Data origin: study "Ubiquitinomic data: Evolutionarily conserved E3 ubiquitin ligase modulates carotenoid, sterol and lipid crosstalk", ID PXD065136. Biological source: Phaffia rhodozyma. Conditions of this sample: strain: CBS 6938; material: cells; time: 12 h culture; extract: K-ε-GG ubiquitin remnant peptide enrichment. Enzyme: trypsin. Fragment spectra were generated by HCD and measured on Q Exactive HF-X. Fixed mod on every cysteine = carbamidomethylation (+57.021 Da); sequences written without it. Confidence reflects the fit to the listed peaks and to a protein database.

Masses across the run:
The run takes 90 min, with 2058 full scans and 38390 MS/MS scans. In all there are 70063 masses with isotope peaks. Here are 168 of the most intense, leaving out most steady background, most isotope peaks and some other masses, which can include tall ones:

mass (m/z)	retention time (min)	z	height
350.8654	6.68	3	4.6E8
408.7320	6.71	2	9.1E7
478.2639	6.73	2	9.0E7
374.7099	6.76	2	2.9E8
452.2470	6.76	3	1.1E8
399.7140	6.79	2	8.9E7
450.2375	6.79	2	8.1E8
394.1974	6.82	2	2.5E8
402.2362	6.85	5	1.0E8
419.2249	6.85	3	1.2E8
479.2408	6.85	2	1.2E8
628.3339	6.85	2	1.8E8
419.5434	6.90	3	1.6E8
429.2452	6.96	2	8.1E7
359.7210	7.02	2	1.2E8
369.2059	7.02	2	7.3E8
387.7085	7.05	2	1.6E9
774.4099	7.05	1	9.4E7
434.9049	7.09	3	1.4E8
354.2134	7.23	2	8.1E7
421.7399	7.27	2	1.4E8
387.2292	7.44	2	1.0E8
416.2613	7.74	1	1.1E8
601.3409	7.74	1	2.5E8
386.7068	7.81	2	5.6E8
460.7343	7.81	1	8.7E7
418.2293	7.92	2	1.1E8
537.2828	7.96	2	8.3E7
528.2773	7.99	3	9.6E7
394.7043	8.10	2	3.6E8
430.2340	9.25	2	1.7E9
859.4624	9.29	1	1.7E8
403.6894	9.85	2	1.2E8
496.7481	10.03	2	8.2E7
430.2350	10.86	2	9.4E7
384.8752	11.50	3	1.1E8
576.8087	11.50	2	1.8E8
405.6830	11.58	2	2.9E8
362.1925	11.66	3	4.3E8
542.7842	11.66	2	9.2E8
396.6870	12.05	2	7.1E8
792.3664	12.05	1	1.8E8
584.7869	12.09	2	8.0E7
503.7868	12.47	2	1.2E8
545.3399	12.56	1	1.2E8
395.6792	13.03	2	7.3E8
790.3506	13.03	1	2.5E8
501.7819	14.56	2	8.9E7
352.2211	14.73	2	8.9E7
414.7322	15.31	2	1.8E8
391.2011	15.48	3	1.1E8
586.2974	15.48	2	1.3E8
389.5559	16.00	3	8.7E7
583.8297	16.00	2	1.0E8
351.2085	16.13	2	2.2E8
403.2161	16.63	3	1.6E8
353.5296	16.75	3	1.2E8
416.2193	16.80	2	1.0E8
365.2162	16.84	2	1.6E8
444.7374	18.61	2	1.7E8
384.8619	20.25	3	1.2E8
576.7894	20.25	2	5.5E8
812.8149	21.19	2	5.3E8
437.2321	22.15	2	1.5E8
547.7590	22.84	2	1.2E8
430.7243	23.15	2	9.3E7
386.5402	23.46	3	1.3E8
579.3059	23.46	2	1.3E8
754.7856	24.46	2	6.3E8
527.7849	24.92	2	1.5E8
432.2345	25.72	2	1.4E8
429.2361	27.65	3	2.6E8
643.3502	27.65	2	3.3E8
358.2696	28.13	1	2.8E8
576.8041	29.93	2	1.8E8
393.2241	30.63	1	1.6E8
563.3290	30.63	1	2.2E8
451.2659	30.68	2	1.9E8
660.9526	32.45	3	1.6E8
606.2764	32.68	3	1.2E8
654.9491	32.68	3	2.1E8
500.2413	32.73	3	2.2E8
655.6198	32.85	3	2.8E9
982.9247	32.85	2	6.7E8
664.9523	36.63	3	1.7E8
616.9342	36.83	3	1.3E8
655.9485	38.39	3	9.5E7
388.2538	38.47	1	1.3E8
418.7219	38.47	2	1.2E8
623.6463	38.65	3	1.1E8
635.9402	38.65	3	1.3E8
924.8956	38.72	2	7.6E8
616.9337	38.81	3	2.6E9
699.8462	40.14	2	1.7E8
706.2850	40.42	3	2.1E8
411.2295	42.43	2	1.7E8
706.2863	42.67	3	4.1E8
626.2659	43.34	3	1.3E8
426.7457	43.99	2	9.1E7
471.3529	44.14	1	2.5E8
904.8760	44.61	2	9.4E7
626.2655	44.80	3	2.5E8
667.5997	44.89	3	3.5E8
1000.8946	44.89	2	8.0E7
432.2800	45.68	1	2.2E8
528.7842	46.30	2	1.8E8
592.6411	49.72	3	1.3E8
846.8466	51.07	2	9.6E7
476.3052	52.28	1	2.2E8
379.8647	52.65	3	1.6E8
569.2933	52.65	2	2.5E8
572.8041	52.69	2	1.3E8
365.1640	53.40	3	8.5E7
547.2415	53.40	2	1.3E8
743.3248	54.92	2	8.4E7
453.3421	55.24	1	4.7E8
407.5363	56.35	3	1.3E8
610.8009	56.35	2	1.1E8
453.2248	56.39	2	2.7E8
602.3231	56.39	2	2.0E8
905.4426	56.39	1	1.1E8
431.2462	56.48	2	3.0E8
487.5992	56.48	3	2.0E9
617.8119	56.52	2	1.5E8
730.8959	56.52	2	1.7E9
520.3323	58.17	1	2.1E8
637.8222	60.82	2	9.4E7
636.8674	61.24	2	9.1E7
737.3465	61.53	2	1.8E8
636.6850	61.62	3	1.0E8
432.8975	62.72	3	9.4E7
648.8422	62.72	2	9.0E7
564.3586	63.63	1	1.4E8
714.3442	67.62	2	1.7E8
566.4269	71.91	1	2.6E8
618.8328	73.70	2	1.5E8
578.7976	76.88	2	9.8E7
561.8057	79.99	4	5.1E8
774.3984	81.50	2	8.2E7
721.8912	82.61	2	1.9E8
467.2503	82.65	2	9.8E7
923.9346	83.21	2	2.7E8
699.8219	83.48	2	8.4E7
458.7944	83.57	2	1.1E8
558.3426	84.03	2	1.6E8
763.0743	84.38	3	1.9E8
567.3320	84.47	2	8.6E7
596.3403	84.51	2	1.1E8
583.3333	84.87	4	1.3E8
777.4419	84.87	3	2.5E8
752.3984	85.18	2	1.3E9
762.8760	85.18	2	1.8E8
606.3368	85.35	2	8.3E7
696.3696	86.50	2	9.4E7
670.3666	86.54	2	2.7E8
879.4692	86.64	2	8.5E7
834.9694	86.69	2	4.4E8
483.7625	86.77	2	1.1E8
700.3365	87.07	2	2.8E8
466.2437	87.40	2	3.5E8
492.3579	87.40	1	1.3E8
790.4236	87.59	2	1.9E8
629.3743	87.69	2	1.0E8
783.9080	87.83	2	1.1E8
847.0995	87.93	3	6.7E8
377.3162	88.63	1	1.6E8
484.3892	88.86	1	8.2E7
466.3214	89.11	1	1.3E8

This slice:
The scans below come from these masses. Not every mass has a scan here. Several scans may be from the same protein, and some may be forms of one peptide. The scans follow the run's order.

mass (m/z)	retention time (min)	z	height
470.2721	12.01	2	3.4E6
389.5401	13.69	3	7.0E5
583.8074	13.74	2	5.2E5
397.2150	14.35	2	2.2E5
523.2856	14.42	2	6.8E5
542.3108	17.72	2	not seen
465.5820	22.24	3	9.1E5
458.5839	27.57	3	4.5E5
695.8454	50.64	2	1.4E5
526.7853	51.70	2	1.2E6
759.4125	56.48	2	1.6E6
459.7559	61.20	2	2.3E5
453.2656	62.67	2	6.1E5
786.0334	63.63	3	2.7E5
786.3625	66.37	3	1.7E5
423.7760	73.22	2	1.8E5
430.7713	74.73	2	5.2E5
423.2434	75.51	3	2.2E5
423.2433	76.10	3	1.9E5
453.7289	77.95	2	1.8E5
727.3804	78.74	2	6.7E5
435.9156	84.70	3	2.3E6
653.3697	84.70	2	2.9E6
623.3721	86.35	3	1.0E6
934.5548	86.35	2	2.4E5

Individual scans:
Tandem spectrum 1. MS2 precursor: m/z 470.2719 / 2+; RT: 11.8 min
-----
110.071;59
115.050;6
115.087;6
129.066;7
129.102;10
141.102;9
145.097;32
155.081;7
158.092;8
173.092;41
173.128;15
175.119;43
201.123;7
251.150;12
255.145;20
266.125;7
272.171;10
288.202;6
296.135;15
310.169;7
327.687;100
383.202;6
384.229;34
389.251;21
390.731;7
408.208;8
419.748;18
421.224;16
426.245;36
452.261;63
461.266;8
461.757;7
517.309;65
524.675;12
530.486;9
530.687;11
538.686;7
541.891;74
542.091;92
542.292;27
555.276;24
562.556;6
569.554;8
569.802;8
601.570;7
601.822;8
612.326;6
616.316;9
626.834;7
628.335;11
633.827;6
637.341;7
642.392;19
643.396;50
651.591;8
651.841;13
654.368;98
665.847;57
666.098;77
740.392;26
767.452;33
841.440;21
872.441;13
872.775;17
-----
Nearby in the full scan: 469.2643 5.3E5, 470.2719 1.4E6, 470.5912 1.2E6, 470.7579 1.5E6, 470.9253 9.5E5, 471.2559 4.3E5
Candidate sequences:
1. TAIHQTIR | 99%
Identified fragments: y5^2+ 327.687, y5 654.368, y4 517.309, H immonium 110.071, y1 175.119, b2 173.092, y6^2+ 384.229, y6 767.452, a2 145.097, y3 389.251, y7^2+ 419.748, precursor-18^2+ 461.266, y1-17 158.092, y5-17 637.341, precursor-17^2+ 461.757, b2-18 155.081, y2 288.202

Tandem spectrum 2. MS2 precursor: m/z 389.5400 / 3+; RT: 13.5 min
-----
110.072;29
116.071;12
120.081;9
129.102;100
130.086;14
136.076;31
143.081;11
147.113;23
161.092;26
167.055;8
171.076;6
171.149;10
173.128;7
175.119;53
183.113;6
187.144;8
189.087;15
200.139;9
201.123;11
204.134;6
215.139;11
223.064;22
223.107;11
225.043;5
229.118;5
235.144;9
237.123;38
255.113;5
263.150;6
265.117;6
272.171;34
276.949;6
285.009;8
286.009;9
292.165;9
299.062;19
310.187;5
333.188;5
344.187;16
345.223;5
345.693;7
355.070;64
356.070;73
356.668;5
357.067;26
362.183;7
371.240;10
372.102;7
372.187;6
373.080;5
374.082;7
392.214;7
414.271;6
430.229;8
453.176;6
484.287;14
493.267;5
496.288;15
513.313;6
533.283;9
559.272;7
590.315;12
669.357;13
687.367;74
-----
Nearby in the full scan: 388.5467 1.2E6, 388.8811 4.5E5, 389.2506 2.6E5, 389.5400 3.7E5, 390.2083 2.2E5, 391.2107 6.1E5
Candidate sequences:
1. TSYKPPTASSK | 99%
Identified fragments: y1-18 129.102, y7 687.367, Y immonium 136.076, y3^2+ 161.092, y1 147.113, y7^2+ 344.187, b2 189.087, y1-17 130.086, y7-18 669.357, y6 590.315, y10^2+ 533.283, y4 392.214, b2-18 171.076, y5 493.267

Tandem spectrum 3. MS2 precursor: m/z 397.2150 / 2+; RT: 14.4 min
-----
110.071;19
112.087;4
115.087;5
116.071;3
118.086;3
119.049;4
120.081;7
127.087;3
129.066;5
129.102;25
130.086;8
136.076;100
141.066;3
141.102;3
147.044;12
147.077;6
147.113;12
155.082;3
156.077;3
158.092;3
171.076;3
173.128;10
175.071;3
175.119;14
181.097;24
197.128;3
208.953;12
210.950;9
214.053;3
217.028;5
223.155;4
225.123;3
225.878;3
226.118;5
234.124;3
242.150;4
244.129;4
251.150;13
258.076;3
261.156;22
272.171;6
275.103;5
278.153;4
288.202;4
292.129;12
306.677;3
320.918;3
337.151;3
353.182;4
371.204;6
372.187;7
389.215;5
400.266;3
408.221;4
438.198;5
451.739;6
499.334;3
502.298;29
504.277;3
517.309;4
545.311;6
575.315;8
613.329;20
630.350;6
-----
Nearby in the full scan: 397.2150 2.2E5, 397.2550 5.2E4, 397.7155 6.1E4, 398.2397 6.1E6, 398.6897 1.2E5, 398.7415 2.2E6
Candidate sequences:
1. YGAVDLR | 55%
Identified fragments: Y immonium 136.076, y4 502.298, y6-17 613.329, y1 175.119, b3 292.129, R-17 immonium 112.087, y2 288.202, y6-18^2+ 306.677, y1-17 158.092

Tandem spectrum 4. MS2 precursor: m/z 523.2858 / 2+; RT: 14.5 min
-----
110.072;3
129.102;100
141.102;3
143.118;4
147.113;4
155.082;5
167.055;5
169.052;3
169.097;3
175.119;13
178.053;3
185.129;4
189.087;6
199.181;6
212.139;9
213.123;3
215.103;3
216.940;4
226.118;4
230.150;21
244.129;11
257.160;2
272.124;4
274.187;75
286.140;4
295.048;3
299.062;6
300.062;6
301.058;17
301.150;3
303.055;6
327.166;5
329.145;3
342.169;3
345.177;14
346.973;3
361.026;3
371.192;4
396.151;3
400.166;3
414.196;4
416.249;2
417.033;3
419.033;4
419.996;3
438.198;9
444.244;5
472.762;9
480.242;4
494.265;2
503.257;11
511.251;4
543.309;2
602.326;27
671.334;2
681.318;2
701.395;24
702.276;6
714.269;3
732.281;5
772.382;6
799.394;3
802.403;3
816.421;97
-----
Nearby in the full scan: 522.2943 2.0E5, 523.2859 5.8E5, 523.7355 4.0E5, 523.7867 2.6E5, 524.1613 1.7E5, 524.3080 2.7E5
Candidate sequences:
1. TKDVVNDVR | 99%
Identified fragments: y7 816.421, y2 274.187, y5 602.326, y6 701.395, b2 230.150, b3 345.177, y1 175.119, int. KD 244.129, y4 503.257, b2-18 212.139, y8^2+ 472.762, b7 772.382, b4 444.244, b3-18 327.166, y7-17 799.394, int. DV 215.103, b2-17 213.123, int. VND 329.145, a4 416.249, b5 543.309, y2-17 257.160

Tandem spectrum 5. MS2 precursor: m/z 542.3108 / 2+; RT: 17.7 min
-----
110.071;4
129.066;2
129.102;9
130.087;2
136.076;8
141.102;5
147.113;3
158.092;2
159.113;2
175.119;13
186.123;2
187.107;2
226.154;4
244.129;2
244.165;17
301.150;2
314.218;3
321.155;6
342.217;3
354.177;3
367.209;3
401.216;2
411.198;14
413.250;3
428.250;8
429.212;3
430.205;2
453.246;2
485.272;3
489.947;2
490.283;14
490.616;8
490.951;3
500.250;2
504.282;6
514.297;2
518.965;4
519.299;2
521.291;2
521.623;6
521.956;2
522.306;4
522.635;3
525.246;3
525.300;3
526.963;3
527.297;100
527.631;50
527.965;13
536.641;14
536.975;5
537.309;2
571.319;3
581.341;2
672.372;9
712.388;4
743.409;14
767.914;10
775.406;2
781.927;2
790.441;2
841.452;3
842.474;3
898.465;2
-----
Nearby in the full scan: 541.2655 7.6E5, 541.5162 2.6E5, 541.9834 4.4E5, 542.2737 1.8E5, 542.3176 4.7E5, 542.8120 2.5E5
Candidate sequences: unknown

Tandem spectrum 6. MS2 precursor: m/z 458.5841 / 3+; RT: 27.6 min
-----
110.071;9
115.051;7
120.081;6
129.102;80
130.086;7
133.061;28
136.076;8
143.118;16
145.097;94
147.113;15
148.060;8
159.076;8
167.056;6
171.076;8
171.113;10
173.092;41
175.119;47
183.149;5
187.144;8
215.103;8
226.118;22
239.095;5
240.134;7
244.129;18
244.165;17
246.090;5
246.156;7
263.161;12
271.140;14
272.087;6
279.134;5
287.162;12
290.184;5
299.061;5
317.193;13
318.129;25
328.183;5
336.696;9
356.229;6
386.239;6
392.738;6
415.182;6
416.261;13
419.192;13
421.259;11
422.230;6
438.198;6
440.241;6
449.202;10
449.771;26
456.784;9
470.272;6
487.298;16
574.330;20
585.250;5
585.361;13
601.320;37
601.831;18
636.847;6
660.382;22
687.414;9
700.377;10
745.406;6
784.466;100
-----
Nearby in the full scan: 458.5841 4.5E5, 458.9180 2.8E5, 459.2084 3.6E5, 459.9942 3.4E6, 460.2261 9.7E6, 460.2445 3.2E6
Candidate sequences:
1. TASSDKPLSAVAAR | 99%
Identified fragments: y8 784.466, a2 145.097, y1 175.119, b2 173.092, y6 574.330, int. DK 244.129, y5 487.298, int. AV-28 143.118, y4 416.261, y3 317.193, int. AV 171.113, y9^2+ 456.784, y7 687.414, int. AS 159.076, y2 246.156, y8^2+ 392.738, y5-17 470.272, y13^2+ 636.847

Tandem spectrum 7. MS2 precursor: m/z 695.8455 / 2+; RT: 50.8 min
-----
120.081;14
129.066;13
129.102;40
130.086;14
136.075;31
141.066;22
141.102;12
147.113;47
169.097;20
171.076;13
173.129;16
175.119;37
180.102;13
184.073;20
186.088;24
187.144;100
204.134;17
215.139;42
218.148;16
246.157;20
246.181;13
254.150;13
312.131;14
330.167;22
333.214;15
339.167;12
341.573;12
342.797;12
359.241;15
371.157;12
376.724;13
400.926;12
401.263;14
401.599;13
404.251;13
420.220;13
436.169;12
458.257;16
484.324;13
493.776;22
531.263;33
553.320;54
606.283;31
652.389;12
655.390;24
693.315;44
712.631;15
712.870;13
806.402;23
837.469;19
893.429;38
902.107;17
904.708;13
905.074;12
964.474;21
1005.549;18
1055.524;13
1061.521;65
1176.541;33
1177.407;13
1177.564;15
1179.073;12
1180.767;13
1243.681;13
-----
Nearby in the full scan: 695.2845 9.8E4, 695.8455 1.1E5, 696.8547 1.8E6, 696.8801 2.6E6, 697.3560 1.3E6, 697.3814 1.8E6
Candidate sequences:
1. TIDPASLSGETSGR | 99%
Identified fragments: a2 187.144, y11 1061.521, y7 693.315, b2 215.139, y9 893.429, y1 175.119, y11^2+ 531.263, y12 1176.541, y6 606.283, y8 806.402, b3 330.167, y10 964.474, y4 420.220, int. DPAS 371.157

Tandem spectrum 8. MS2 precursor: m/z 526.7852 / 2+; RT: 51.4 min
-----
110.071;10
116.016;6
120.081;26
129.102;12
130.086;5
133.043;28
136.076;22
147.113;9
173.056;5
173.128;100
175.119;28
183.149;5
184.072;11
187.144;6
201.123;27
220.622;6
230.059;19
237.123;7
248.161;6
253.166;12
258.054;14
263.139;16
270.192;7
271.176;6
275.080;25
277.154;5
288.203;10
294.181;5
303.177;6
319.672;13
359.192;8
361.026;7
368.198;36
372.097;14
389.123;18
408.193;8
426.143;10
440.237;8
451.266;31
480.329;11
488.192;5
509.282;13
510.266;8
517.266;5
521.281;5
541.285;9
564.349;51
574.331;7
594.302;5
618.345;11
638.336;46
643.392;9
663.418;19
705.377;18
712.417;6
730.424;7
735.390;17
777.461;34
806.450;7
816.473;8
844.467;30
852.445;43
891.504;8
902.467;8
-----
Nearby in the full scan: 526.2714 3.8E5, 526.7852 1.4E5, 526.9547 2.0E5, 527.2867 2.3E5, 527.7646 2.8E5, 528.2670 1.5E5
Candidate sequences:
1. TVFSGALETK | 99%
Identified fragments: a2 173.128, y8 852.445, b2 201.123, F immonium 120.081, y7 705.377, y1-18 129.102, y6 618.345, y1 147.113, y3-18 359.192, y2 248.161, y1-17 130.086
Probable co-eluting peptide: CNNVLYIR, 2+, precursor 526.27. Ions: y1 175.119, b2 275.080, y2 288.203, b3 389.123, y3 451.266, b4 488.192, y4 564.349, y5 663.418, y6 777.461, y7 891.504

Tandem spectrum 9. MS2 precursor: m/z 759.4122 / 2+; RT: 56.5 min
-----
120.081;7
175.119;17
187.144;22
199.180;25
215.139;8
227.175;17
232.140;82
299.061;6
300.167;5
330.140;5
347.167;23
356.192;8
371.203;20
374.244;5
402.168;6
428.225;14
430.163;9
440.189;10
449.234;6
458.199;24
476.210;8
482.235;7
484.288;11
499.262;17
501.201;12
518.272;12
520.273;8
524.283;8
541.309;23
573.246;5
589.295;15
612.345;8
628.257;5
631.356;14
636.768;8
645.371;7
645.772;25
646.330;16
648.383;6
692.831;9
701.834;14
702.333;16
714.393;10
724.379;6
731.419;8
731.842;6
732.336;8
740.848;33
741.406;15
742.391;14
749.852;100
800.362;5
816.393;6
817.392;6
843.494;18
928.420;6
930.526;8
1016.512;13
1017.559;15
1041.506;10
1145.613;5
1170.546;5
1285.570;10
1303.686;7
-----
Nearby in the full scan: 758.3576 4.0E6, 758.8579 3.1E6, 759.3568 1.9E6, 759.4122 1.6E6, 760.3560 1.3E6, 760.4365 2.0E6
Candidate sequences:
1. TLGTQSSPLLASASGK | 90%
Identified fragments: a2 187.144, y9 843.494, y11 1017.559, y10 930.526, b2 215.139, y6 520.273, y14 1303.686, y5 449.234, y12 1145.613

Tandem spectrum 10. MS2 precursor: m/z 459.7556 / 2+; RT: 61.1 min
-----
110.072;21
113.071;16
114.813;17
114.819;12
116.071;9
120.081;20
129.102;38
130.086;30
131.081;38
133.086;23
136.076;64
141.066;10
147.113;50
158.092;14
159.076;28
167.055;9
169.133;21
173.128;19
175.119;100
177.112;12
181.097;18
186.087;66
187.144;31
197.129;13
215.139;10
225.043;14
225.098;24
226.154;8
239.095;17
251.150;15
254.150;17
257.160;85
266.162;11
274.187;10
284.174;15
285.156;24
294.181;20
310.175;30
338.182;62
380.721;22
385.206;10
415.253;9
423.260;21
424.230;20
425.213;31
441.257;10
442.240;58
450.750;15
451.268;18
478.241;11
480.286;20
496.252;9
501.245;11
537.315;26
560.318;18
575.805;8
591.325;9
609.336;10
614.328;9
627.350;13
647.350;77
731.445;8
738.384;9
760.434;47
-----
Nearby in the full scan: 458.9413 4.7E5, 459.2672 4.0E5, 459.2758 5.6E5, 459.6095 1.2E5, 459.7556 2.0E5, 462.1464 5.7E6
Candidate sequences:
1. KPQPSAYK | 55%
Identified fragments: Y immonium 136.076, y6-18^2+ 338.182, y1 147.113, y1-18 129.102, y1-17 130.086, y2 310.175, b4 451.268, precursor-18^2+ 450.750, b6 609.336, b6-18 591.325, b2 226.154

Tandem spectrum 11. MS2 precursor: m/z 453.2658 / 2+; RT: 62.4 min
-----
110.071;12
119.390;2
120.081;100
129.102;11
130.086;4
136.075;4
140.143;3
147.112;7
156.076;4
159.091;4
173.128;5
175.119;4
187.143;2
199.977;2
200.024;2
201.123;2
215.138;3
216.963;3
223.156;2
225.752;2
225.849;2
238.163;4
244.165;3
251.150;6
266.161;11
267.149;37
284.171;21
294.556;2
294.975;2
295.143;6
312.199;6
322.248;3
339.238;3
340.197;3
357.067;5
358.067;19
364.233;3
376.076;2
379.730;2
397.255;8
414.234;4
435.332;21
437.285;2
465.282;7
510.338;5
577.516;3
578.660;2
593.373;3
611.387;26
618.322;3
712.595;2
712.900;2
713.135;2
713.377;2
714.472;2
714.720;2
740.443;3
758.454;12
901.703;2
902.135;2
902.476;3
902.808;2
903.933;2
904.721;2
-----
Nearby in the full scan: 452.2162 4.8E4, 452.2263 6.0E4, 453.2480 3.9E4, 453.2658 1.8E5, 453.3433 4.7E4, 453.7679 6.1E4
Candidate sequences:
1. FFTLLHK | 99%
Identified fragments: F immonium 120.081, a2 267.149, y5 611.387, y2 284.171, y6 758.454, H immonium 110.071, y1-18 129.102, y2-18 266.161, y3 397.255, y1 147.112, int. TLLH 465.282, int. LH 251.150, b2 295.143, y4 510.338, y1-17 130.086, y5-18 593.373, y6-18 740.443, int. TL 215.138, int. LLH 364.233, int. LH-28 223.156, y6^2+ 379.730, int. TL-28 187.143

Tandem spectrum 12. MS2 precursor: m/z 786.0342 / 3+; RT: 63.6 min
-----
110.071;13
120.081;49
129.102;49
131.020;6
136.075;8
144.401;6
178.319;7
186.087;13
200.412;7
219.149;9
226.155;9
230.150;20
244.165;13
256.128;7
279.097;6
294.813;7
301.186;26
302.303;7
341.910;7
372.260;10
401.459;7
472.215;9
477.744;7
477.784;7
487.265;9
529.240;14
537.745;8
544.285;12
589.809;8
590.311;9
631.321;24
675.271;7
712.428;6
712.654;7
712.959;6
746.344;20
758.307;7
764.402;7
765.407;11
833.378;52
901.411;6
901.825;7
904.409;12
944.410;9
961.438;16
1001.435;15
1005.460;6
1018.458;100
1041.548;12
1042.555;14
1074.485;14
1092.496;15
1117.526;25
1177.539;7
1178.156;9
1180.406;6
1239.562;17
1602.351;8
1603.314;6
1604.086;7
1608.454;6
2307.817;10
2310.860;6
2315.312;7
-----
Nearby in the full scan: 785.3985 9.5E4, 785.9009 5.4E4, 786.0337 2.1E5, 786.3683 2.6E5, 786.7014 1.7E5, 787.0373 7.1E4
Candidate sequences:
1. TKPNGYGGETSFVGQSDSGWGPK | 99%
Identified fragments: y10 1018.458, y8 833.378, F immonium 120.081, y1-18 129.102, y3 301.186, y11 1117.526, y6 631.321, b2 230.150, y7 746.344, b12 1239.562, y9 961.438, y10-17 1001.435, b11 1092.496, b11-18 1074.485, y2 244.165, int. GQ 186.087, y5 544.285, b9 904.409, y9-18^2+ 472.215, y9-17 944.410, y4 487.265, y2-18 226.155, Y immonium 136.075, b11-18^2+ 537.745, b10 1005.460

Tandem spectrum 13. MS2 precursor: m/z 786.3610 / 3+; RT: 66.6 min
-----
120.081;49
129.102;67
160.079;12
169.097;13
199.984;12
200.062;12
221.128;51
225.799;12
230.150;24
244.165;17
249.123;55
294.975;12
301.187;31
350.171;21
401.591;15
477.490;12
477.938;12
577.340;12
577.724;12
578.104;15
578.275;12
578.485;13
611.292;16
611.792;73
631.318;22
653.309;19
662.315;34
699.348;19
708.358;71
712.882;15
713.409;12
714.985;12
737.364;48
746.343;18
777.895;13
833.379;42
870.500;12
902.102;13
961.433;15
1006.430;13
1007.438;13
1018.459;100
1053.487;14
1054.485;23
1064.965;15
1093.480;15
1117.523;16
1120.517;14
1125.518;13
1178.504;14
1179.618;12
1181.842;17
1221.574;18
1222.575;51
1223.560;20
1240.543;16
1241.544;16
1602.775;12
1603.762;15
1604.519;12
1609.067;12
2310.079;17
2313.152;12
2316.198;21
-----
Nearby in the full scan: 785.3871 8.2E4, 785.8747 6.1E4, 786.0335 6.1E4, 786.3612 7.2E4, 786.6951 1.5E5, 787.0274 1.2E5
Compared with scan 12, this peptide measures about 0.98 Da heavier. Shared peaks include scan 12's y2, y3, y6, y7, y8, y9, y10 and y11. Shifted by that mass: that scan's b11 to 1093.480, b12 to 1240.543.
Candidate sequences:
1. TKPN[Deamidated]GYGGETSFVGQSDSGWGPK | 95%
Identified fragments: y10 1018.459, y1-18 129.102, F immonium 120.081, y8 833.379, b6 662.315, y3 301.187, b2 230.150, y6 631.318, y7 746.343, y2 244.165, b12 isotope 1241.544, b12 1240.543, y11 1117.523, b11 1093.480, y9 961.433

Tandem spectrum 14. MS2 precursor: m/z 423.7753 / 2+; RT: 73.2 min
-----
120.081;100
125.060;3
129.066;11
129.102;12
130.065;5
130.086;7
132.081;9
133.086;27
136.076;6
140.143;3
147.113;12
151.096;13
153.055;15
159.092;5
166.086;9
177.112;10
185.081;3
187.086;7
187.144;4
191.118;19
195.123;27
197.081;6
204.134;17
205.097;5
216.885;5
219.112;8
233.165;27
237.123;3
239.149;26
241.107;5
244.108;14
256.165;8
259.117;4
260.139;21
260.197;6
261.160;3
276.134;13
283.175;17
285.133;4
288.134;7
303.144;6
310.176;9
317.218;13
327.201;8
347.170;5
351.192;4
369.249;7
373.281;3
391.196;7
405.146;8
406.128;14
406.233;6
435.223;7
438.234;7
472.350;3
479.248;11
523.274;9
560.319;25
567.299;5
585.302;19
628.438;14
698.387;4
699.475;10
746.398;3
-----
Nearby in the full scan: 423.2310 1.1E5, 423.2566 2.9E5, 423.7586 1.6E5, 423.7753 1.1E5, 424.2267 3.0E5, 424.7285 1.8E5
Candidate sequences:
1. FAGVVLLK | 99%
Identified fragments: F immonium 120.081, a2 191.118, y6 628.438, b3 276.134, y1 147.113, y1-18 129.102, y7 699.475, int. GVV 256.165, int. AGVV 327.201, b2 219.112, int. GVVL 369.249, y1-17 130.086, y2 260.197, y3 373.281, y4 472.350

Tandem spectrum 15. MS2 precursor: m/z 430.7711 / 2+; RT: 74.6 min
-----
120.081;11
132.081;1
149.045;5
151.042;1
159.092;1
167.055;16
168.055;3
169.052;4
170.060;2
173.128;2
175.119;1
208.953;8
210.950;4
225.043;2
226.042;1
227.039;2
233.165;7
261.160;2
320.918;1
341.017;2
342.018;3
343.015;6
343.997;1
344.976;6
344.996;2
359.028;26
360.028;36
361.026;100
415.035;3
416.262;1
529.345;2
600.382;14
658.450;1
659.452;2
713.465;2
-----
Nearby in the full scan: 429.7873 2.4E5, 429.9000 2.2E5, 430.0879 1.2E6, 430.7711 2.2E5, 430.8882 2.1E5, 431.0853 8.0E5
Candidate sequences:
1. FLALQIR | 90%
Identified fragments: y5 600.382, F immonium 120.081, a2 233.165, y4 529.345, y6 713.465, b2 261.160, y1 175.119, y3 416.262

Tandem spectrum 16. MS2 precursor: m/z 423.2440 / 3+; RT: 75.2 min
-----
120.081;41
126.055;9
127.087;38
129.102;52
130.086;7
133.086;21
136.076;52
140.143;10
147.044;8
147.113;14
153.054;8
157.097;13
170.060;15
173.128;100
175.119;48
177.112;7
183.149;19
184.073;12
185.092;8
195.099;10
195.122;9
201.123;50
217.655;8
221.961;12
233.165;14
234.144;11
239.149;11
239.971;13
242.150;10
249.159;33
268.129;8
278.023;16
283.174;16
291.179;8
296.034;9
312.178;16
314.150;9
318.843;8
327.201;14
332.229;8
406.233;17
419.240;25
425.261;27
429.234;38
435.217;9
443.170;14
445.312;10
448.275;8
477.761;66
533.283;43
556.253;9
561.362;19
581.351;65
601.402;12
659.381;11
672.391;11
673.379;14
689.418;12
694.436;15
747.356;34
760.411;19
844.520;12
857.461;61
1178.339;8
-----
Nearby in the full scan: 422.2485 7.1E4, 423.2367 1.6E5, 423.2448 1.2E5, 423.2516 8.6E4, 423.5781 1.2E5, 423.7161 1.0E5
Candidate sequences:
1. SLLPPSTFLHR | 99%
Identified fragments: a2 173.128, y8^2+ 477.761, y7 857.461, b2 201.123, y1 175.119, F immonium 120.081, y7^2+ 429.234, y3 425.261, y6 760.411, y2 312.178, y5 673.379, y8^3+ 318.843

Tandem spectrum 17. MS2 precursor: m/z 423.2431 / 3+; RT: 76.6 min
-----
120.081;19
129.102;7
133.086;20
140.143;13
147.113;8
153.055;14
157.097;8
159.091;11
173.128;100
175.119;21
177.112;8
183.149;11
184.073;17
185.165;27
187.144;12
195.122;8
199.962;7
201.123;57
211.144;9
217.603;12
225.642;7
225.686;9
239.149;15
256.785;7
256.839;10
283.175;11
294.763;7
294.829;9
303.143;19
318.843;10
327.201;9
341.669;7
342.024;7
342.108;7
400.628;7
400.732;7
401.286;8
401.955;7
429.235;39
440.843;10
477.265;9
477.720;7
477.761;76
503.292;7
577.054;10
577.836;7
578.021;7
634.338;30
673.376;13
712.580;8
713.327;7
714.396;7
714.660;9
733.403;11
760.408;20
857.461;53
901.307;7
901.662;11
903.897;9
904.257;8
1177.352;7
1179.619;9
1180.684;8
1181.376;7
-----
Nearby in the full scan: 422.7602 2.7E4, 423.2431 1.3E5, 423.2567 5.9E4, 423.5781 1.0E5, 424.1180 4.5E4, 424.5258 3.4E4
Same precursor as scan 16. The peaks in common include that scan's b2, y1, y5, y6, y7, y7^2+, y8^2+ and y8^3+.
Candidate sequences:
1. SLLPPSTFLHR | 99%
Identified fragments: a2 173.128, y8^2+ 477.761, b2 201.123, y7 857.461, y7^2+ 429.235, y1 175.119, y6 760.408, F immonium 120.081, y5 673.376, int. LP-28 183.149, y8^3+ 318.843, int. LP 211.144, y10 1180.684

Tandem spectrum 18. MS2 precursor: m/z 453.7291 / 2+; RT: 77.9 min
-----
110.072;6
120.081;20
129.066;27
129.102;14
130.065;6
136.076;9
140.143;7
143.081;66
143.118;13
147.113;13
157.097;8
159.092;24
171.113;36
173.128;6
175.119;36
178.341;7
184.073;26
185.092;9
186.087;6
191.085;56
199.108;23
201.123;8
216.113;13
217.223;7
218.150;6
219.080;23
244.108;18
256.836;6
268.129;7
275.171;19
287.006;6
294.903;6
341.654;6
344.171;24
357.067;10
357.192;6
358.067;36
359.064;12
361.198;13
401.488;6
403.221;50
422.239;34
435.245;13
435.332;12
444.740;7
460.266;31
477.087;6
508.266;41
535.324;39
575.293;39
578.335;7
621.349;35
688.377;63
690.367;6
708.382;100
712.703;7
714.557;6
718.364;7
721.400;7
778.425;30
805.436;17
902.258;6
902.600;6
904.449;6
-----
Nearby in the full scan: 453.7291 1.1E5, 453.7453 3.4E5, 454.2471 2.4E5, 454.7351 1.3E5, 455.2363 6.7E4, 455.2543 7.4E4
Candidate sequences:
1. SMLDVWR | 99%
Identified fragments: y5 688.377, a2 191.085, y4 575.293, y1 175.119, y3 460.266, W immonium 159.092, y2-17 344.171, b2 219.080, y2 361.198
Probable co-eluting peptide: GAGWLFGAK, 2+, precursor 453.75. Ions: b2 129.066, y1 147.113, b3 186.087, y2 218.150, y3 275.171, y4 422.239, y5 535.324, y6 721.400, y7 778.425

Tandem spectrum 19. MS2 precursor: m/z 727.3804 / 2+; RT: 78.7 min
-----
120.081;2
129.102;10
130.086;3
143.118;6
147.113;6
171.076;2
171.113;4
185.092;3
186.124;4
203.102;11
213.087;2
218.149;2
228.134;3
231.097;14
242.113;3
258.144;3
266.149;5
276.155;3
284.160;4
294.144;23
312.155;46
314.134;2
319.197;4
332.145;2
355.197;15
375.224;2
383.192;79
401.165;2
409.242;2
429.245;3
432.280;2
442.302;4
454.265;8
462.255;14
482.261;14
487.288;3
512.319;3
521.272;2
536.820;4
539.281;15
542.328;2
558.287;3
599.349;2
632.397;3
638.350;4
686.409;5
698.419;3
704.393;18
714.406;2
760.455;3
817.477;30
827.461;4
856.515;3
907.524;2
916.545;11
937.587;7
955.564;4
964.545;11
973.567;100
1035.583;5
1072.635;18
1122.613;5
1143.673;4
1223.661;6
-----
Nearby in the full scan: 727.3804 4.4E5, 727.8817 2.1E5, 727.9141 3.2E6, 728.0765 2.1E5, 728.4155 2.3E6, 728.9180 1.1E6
Candidate sequences:
1. TETSAGFQSLLTAK | 99%
Identified fragments: b2 231.097, a2 203.102, y9 964.545, y1-18 129.102, y8^2+ 454.265, y1 147.113, y12 1223.661, y10 1035.583, y11 1122.613, y3 319.197, y7 760.455, y6 632.397, y1-17 130.086, y4 432.280, y8 907.524, y2 218.149, b3 332.145, b2-18 213.087, b3-18 314.134, F immonium 120.081, b4-18 401.165

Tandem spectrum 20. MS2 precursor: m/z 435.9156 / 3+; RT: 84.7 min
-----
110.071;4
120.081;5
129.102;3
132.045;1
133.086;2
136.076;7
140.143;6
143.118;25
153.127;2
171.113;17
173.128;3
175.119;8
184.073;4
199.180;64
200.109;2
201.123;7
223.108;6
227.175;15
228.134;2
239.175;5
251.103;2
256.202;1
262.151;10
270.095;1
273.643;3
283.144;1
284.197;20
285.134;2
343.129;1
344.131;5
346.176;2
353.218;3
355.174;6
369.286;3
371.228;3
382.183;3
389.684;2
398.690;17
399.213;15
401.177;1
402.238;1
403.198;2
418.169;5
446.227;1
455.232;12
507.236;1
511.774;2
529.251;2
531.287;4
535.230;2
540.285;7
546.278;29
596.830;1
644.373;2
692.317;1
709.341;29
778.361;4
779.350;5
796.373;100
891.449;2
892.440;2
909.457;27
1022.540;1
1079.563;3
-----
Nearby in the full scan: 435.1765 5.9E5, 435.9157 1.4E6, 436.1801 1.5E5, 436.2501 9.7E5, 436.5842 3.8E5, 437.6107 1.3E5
Candidate sequences:
1. ILGLISYFHSR | 99%
Identified fragments: y6 796.373, a2 199.180, y4 546.278, y5 709.341, y7 909.457, int. LG-28 143.118, b3 284.197, int. LG 171.113, y6^2+ 398.690, b2 227.175, y3 399.213, y7^2+ 455.232, y2 262.151, y1 175.119, int. IS 201.123, Y immonium 136.076, y9^2+ 540.285, int. SY-28 223.108, y5^2+ 355.174, y6-17 779.350, F immonium 120.081, y6-18 778.361, H immonium 110.071, y3-17 382.183, int. IS-28 173.128, int. GLIS 371.228, y4^2+ 273.643, y9 1079.563, y4-17 529.251, y8^2+ 511.774, int. SYFH 535.230, int. SY 251.103, int. FH 285.134, y7-18 891.449, y6-18^2+ 389.684, y3^2+ 200.109, a3 256.202, y10^2+ 596.830, y7-18^2+ 446.227, y5-17 692.317, y8 1022.540

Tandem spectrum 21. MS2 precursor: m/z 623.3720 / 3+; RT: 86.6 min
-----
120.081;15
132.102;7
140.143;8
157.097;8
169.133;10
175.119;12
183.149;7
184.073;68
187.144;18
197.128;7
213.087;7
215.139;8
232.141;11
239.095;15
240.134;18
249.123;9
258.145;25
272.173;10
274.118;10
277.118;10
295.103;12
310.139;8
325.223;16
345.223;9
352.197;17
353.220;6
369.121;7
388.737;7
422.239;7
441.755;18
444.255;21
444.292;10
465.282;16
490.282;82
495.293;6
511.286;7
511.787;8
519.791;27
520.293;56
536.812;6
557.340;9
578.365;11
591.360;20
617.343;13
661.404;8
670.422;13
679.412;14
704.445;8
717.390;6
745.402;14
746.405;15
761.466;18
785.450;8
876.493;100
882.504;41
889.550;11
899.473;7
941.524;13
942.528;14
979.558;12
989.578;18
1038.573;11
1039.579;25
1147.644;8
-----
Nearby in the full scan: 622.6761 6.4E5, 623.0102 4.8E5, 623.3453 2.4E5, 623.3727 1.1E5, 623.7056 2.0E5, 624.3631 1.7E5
Candidate sequences:
1. TIHLLTPLPPDILPTAR | 99%
Identified fragments: y9^2+ 490.282, y8 882.504, y4 444.255, a2 187.144, y8^2+ 441.755, b3 352.197, b4 465.282, b6 679.412, y6 670.422, y1 175.119, y9 979.558, b5 578.365, b8 889.550, y5 557.340, b6-18 661.404, int. PPD 310.139, b2 215.139, y7 785.450, b2-18 197.128, b7^2+ 388.737

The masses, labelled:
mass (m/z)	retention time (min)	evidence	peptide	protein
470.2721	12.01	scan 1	TAIHQTIR	Uncharacterized conserved protein (A0A0F7STM5)
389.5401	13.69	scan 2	TSYKPPTASSK	Polynucleotide 5'-hydroxyl-kinase GRC3 (A0A0F7SU13)
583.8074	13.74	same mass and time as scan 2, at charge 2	TSYKPPTASSK	Polynucleotide 5'-hydroxyl-kinase GRC3 (A0A0F7SU13)
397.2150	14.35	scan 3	YGAVDLR (uncertain)	Polynucleotide 5'-hydroxyl-kinase GRC3 (A0A0F7SU13), if the peptide is right
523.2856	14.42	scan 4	TKDVVNDVR	F-actin-capping protein subunit beta (A0A0F7SIY7)
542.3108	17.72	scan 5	unknown	-
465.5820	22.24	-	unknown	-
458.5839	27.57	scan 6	TASSDKPLSAVAAR	Polynucleotide 5'-hydroxyl-kinase GRC3 (A0A0F7SU13)
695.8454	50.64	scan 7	TIDPASLSGETSGR	Polynucleotide 5'-hydroxyl-kinase GRC3 (A0A0F7SU13)
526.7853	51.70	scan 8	TVFSGALETK	Uncharacterized conserved protein (A0A0F7STM5)
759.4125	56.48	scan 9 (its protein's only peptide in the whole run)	TLGTQSSPLLASASGK	Up-regulated during septation protein 1 domain-containing protein (A0A0F7STD8) (rests on one peptide)
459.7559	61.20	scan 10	KPQPSAYK (uncertain)	Polynucleotide 5'-hydroxyl-kinase GRC3 (A0A0F7SU13), if the peptide is right
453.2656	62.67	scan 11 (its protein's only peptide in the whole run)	FFTLLHK	EFM6 (rests on one peptide)
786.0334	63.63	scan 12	TKPNGYGGETSFVGQSDSGWGPK	Uncharacterized conserved protein (A0A0F7STM5)
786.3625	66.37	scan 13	TKPN[Deamidated]GYGGETSFVGQSDSGWGPK	Uncharacterized conserved protein (A0A0F7STM5)
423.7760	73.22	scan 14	FAGVVLLK	F-actin-capping protein subunit beta (A0A0F7SIY7)
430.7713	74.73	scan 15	FLALQIR	Uncharacterized conserved protein (A0A0F7STM5)
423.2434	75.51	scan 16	SLLPPSTFLHR	Uncharacterized conserved protein (A0A0F7STM5)
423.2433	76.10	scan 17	SLLPPSTFLHR	Uncharacterized conserved protein (A0A0F7STM5)
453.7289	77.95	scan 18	SMLDVWR	Uncharacterized conserved protein (A0A0F7STM5)
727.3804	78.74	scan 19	TETSAGFQSLLTAK	Uncharacterized conserved protein (A0A0F7STM5)
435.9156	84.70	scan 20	ILGLISYFHSR	Polynucleotide 5'-hydroxyl-kinase GRC3 (A0A0F7SU13)
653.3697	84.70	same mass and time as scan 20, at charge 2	ILGLISYFHSR	Polynucleotide 5'-hydroxyl-kinase GRC3 (A0A0F7SU13)
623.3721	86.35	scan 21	TIHLLTPLPPDILPTAR	Polynucleotide 5'-hydroxyl-kinase GRC3 (A0A0F7SU13)
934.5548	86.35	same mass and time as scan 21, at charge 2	TIHLLTPLPPDILPTAR	Polynucleotide 5'-hydroxyl-kinase GRC3 (A0A0F7SU13)

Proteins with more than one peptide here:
- Scans 1, 8, 12, 13, 15, 16, 17, 18 and 19: 7 peptides of Uncharacterized conserved protein (A0A0F7STM5, Phaffia rhodozyma). These scans cover residues 36-46, 184-206, 363-380, 483-489, 870-876 and 895-908 of its 971 residues.
- Scans 2, 6, 7, 20 and 21: 5 peptides of Polynucleotide 5'-hydroxyl-kinase GRC3 (A0A0F7SU13, Phaffia rhodozyma). These scans cover residues 89-102, 129-139, 827-837, 841-854 and 974-990 of its 1054 residues. Scans 3 and 10 may belong here too.
- Scans 4 and 14: 2 peptides of F-actin-capping protein subunit beta (A0A0F7SIY7, Phaffia rhodozyma). These scans cover residues 132-139 and 243-251 of its 275 residues.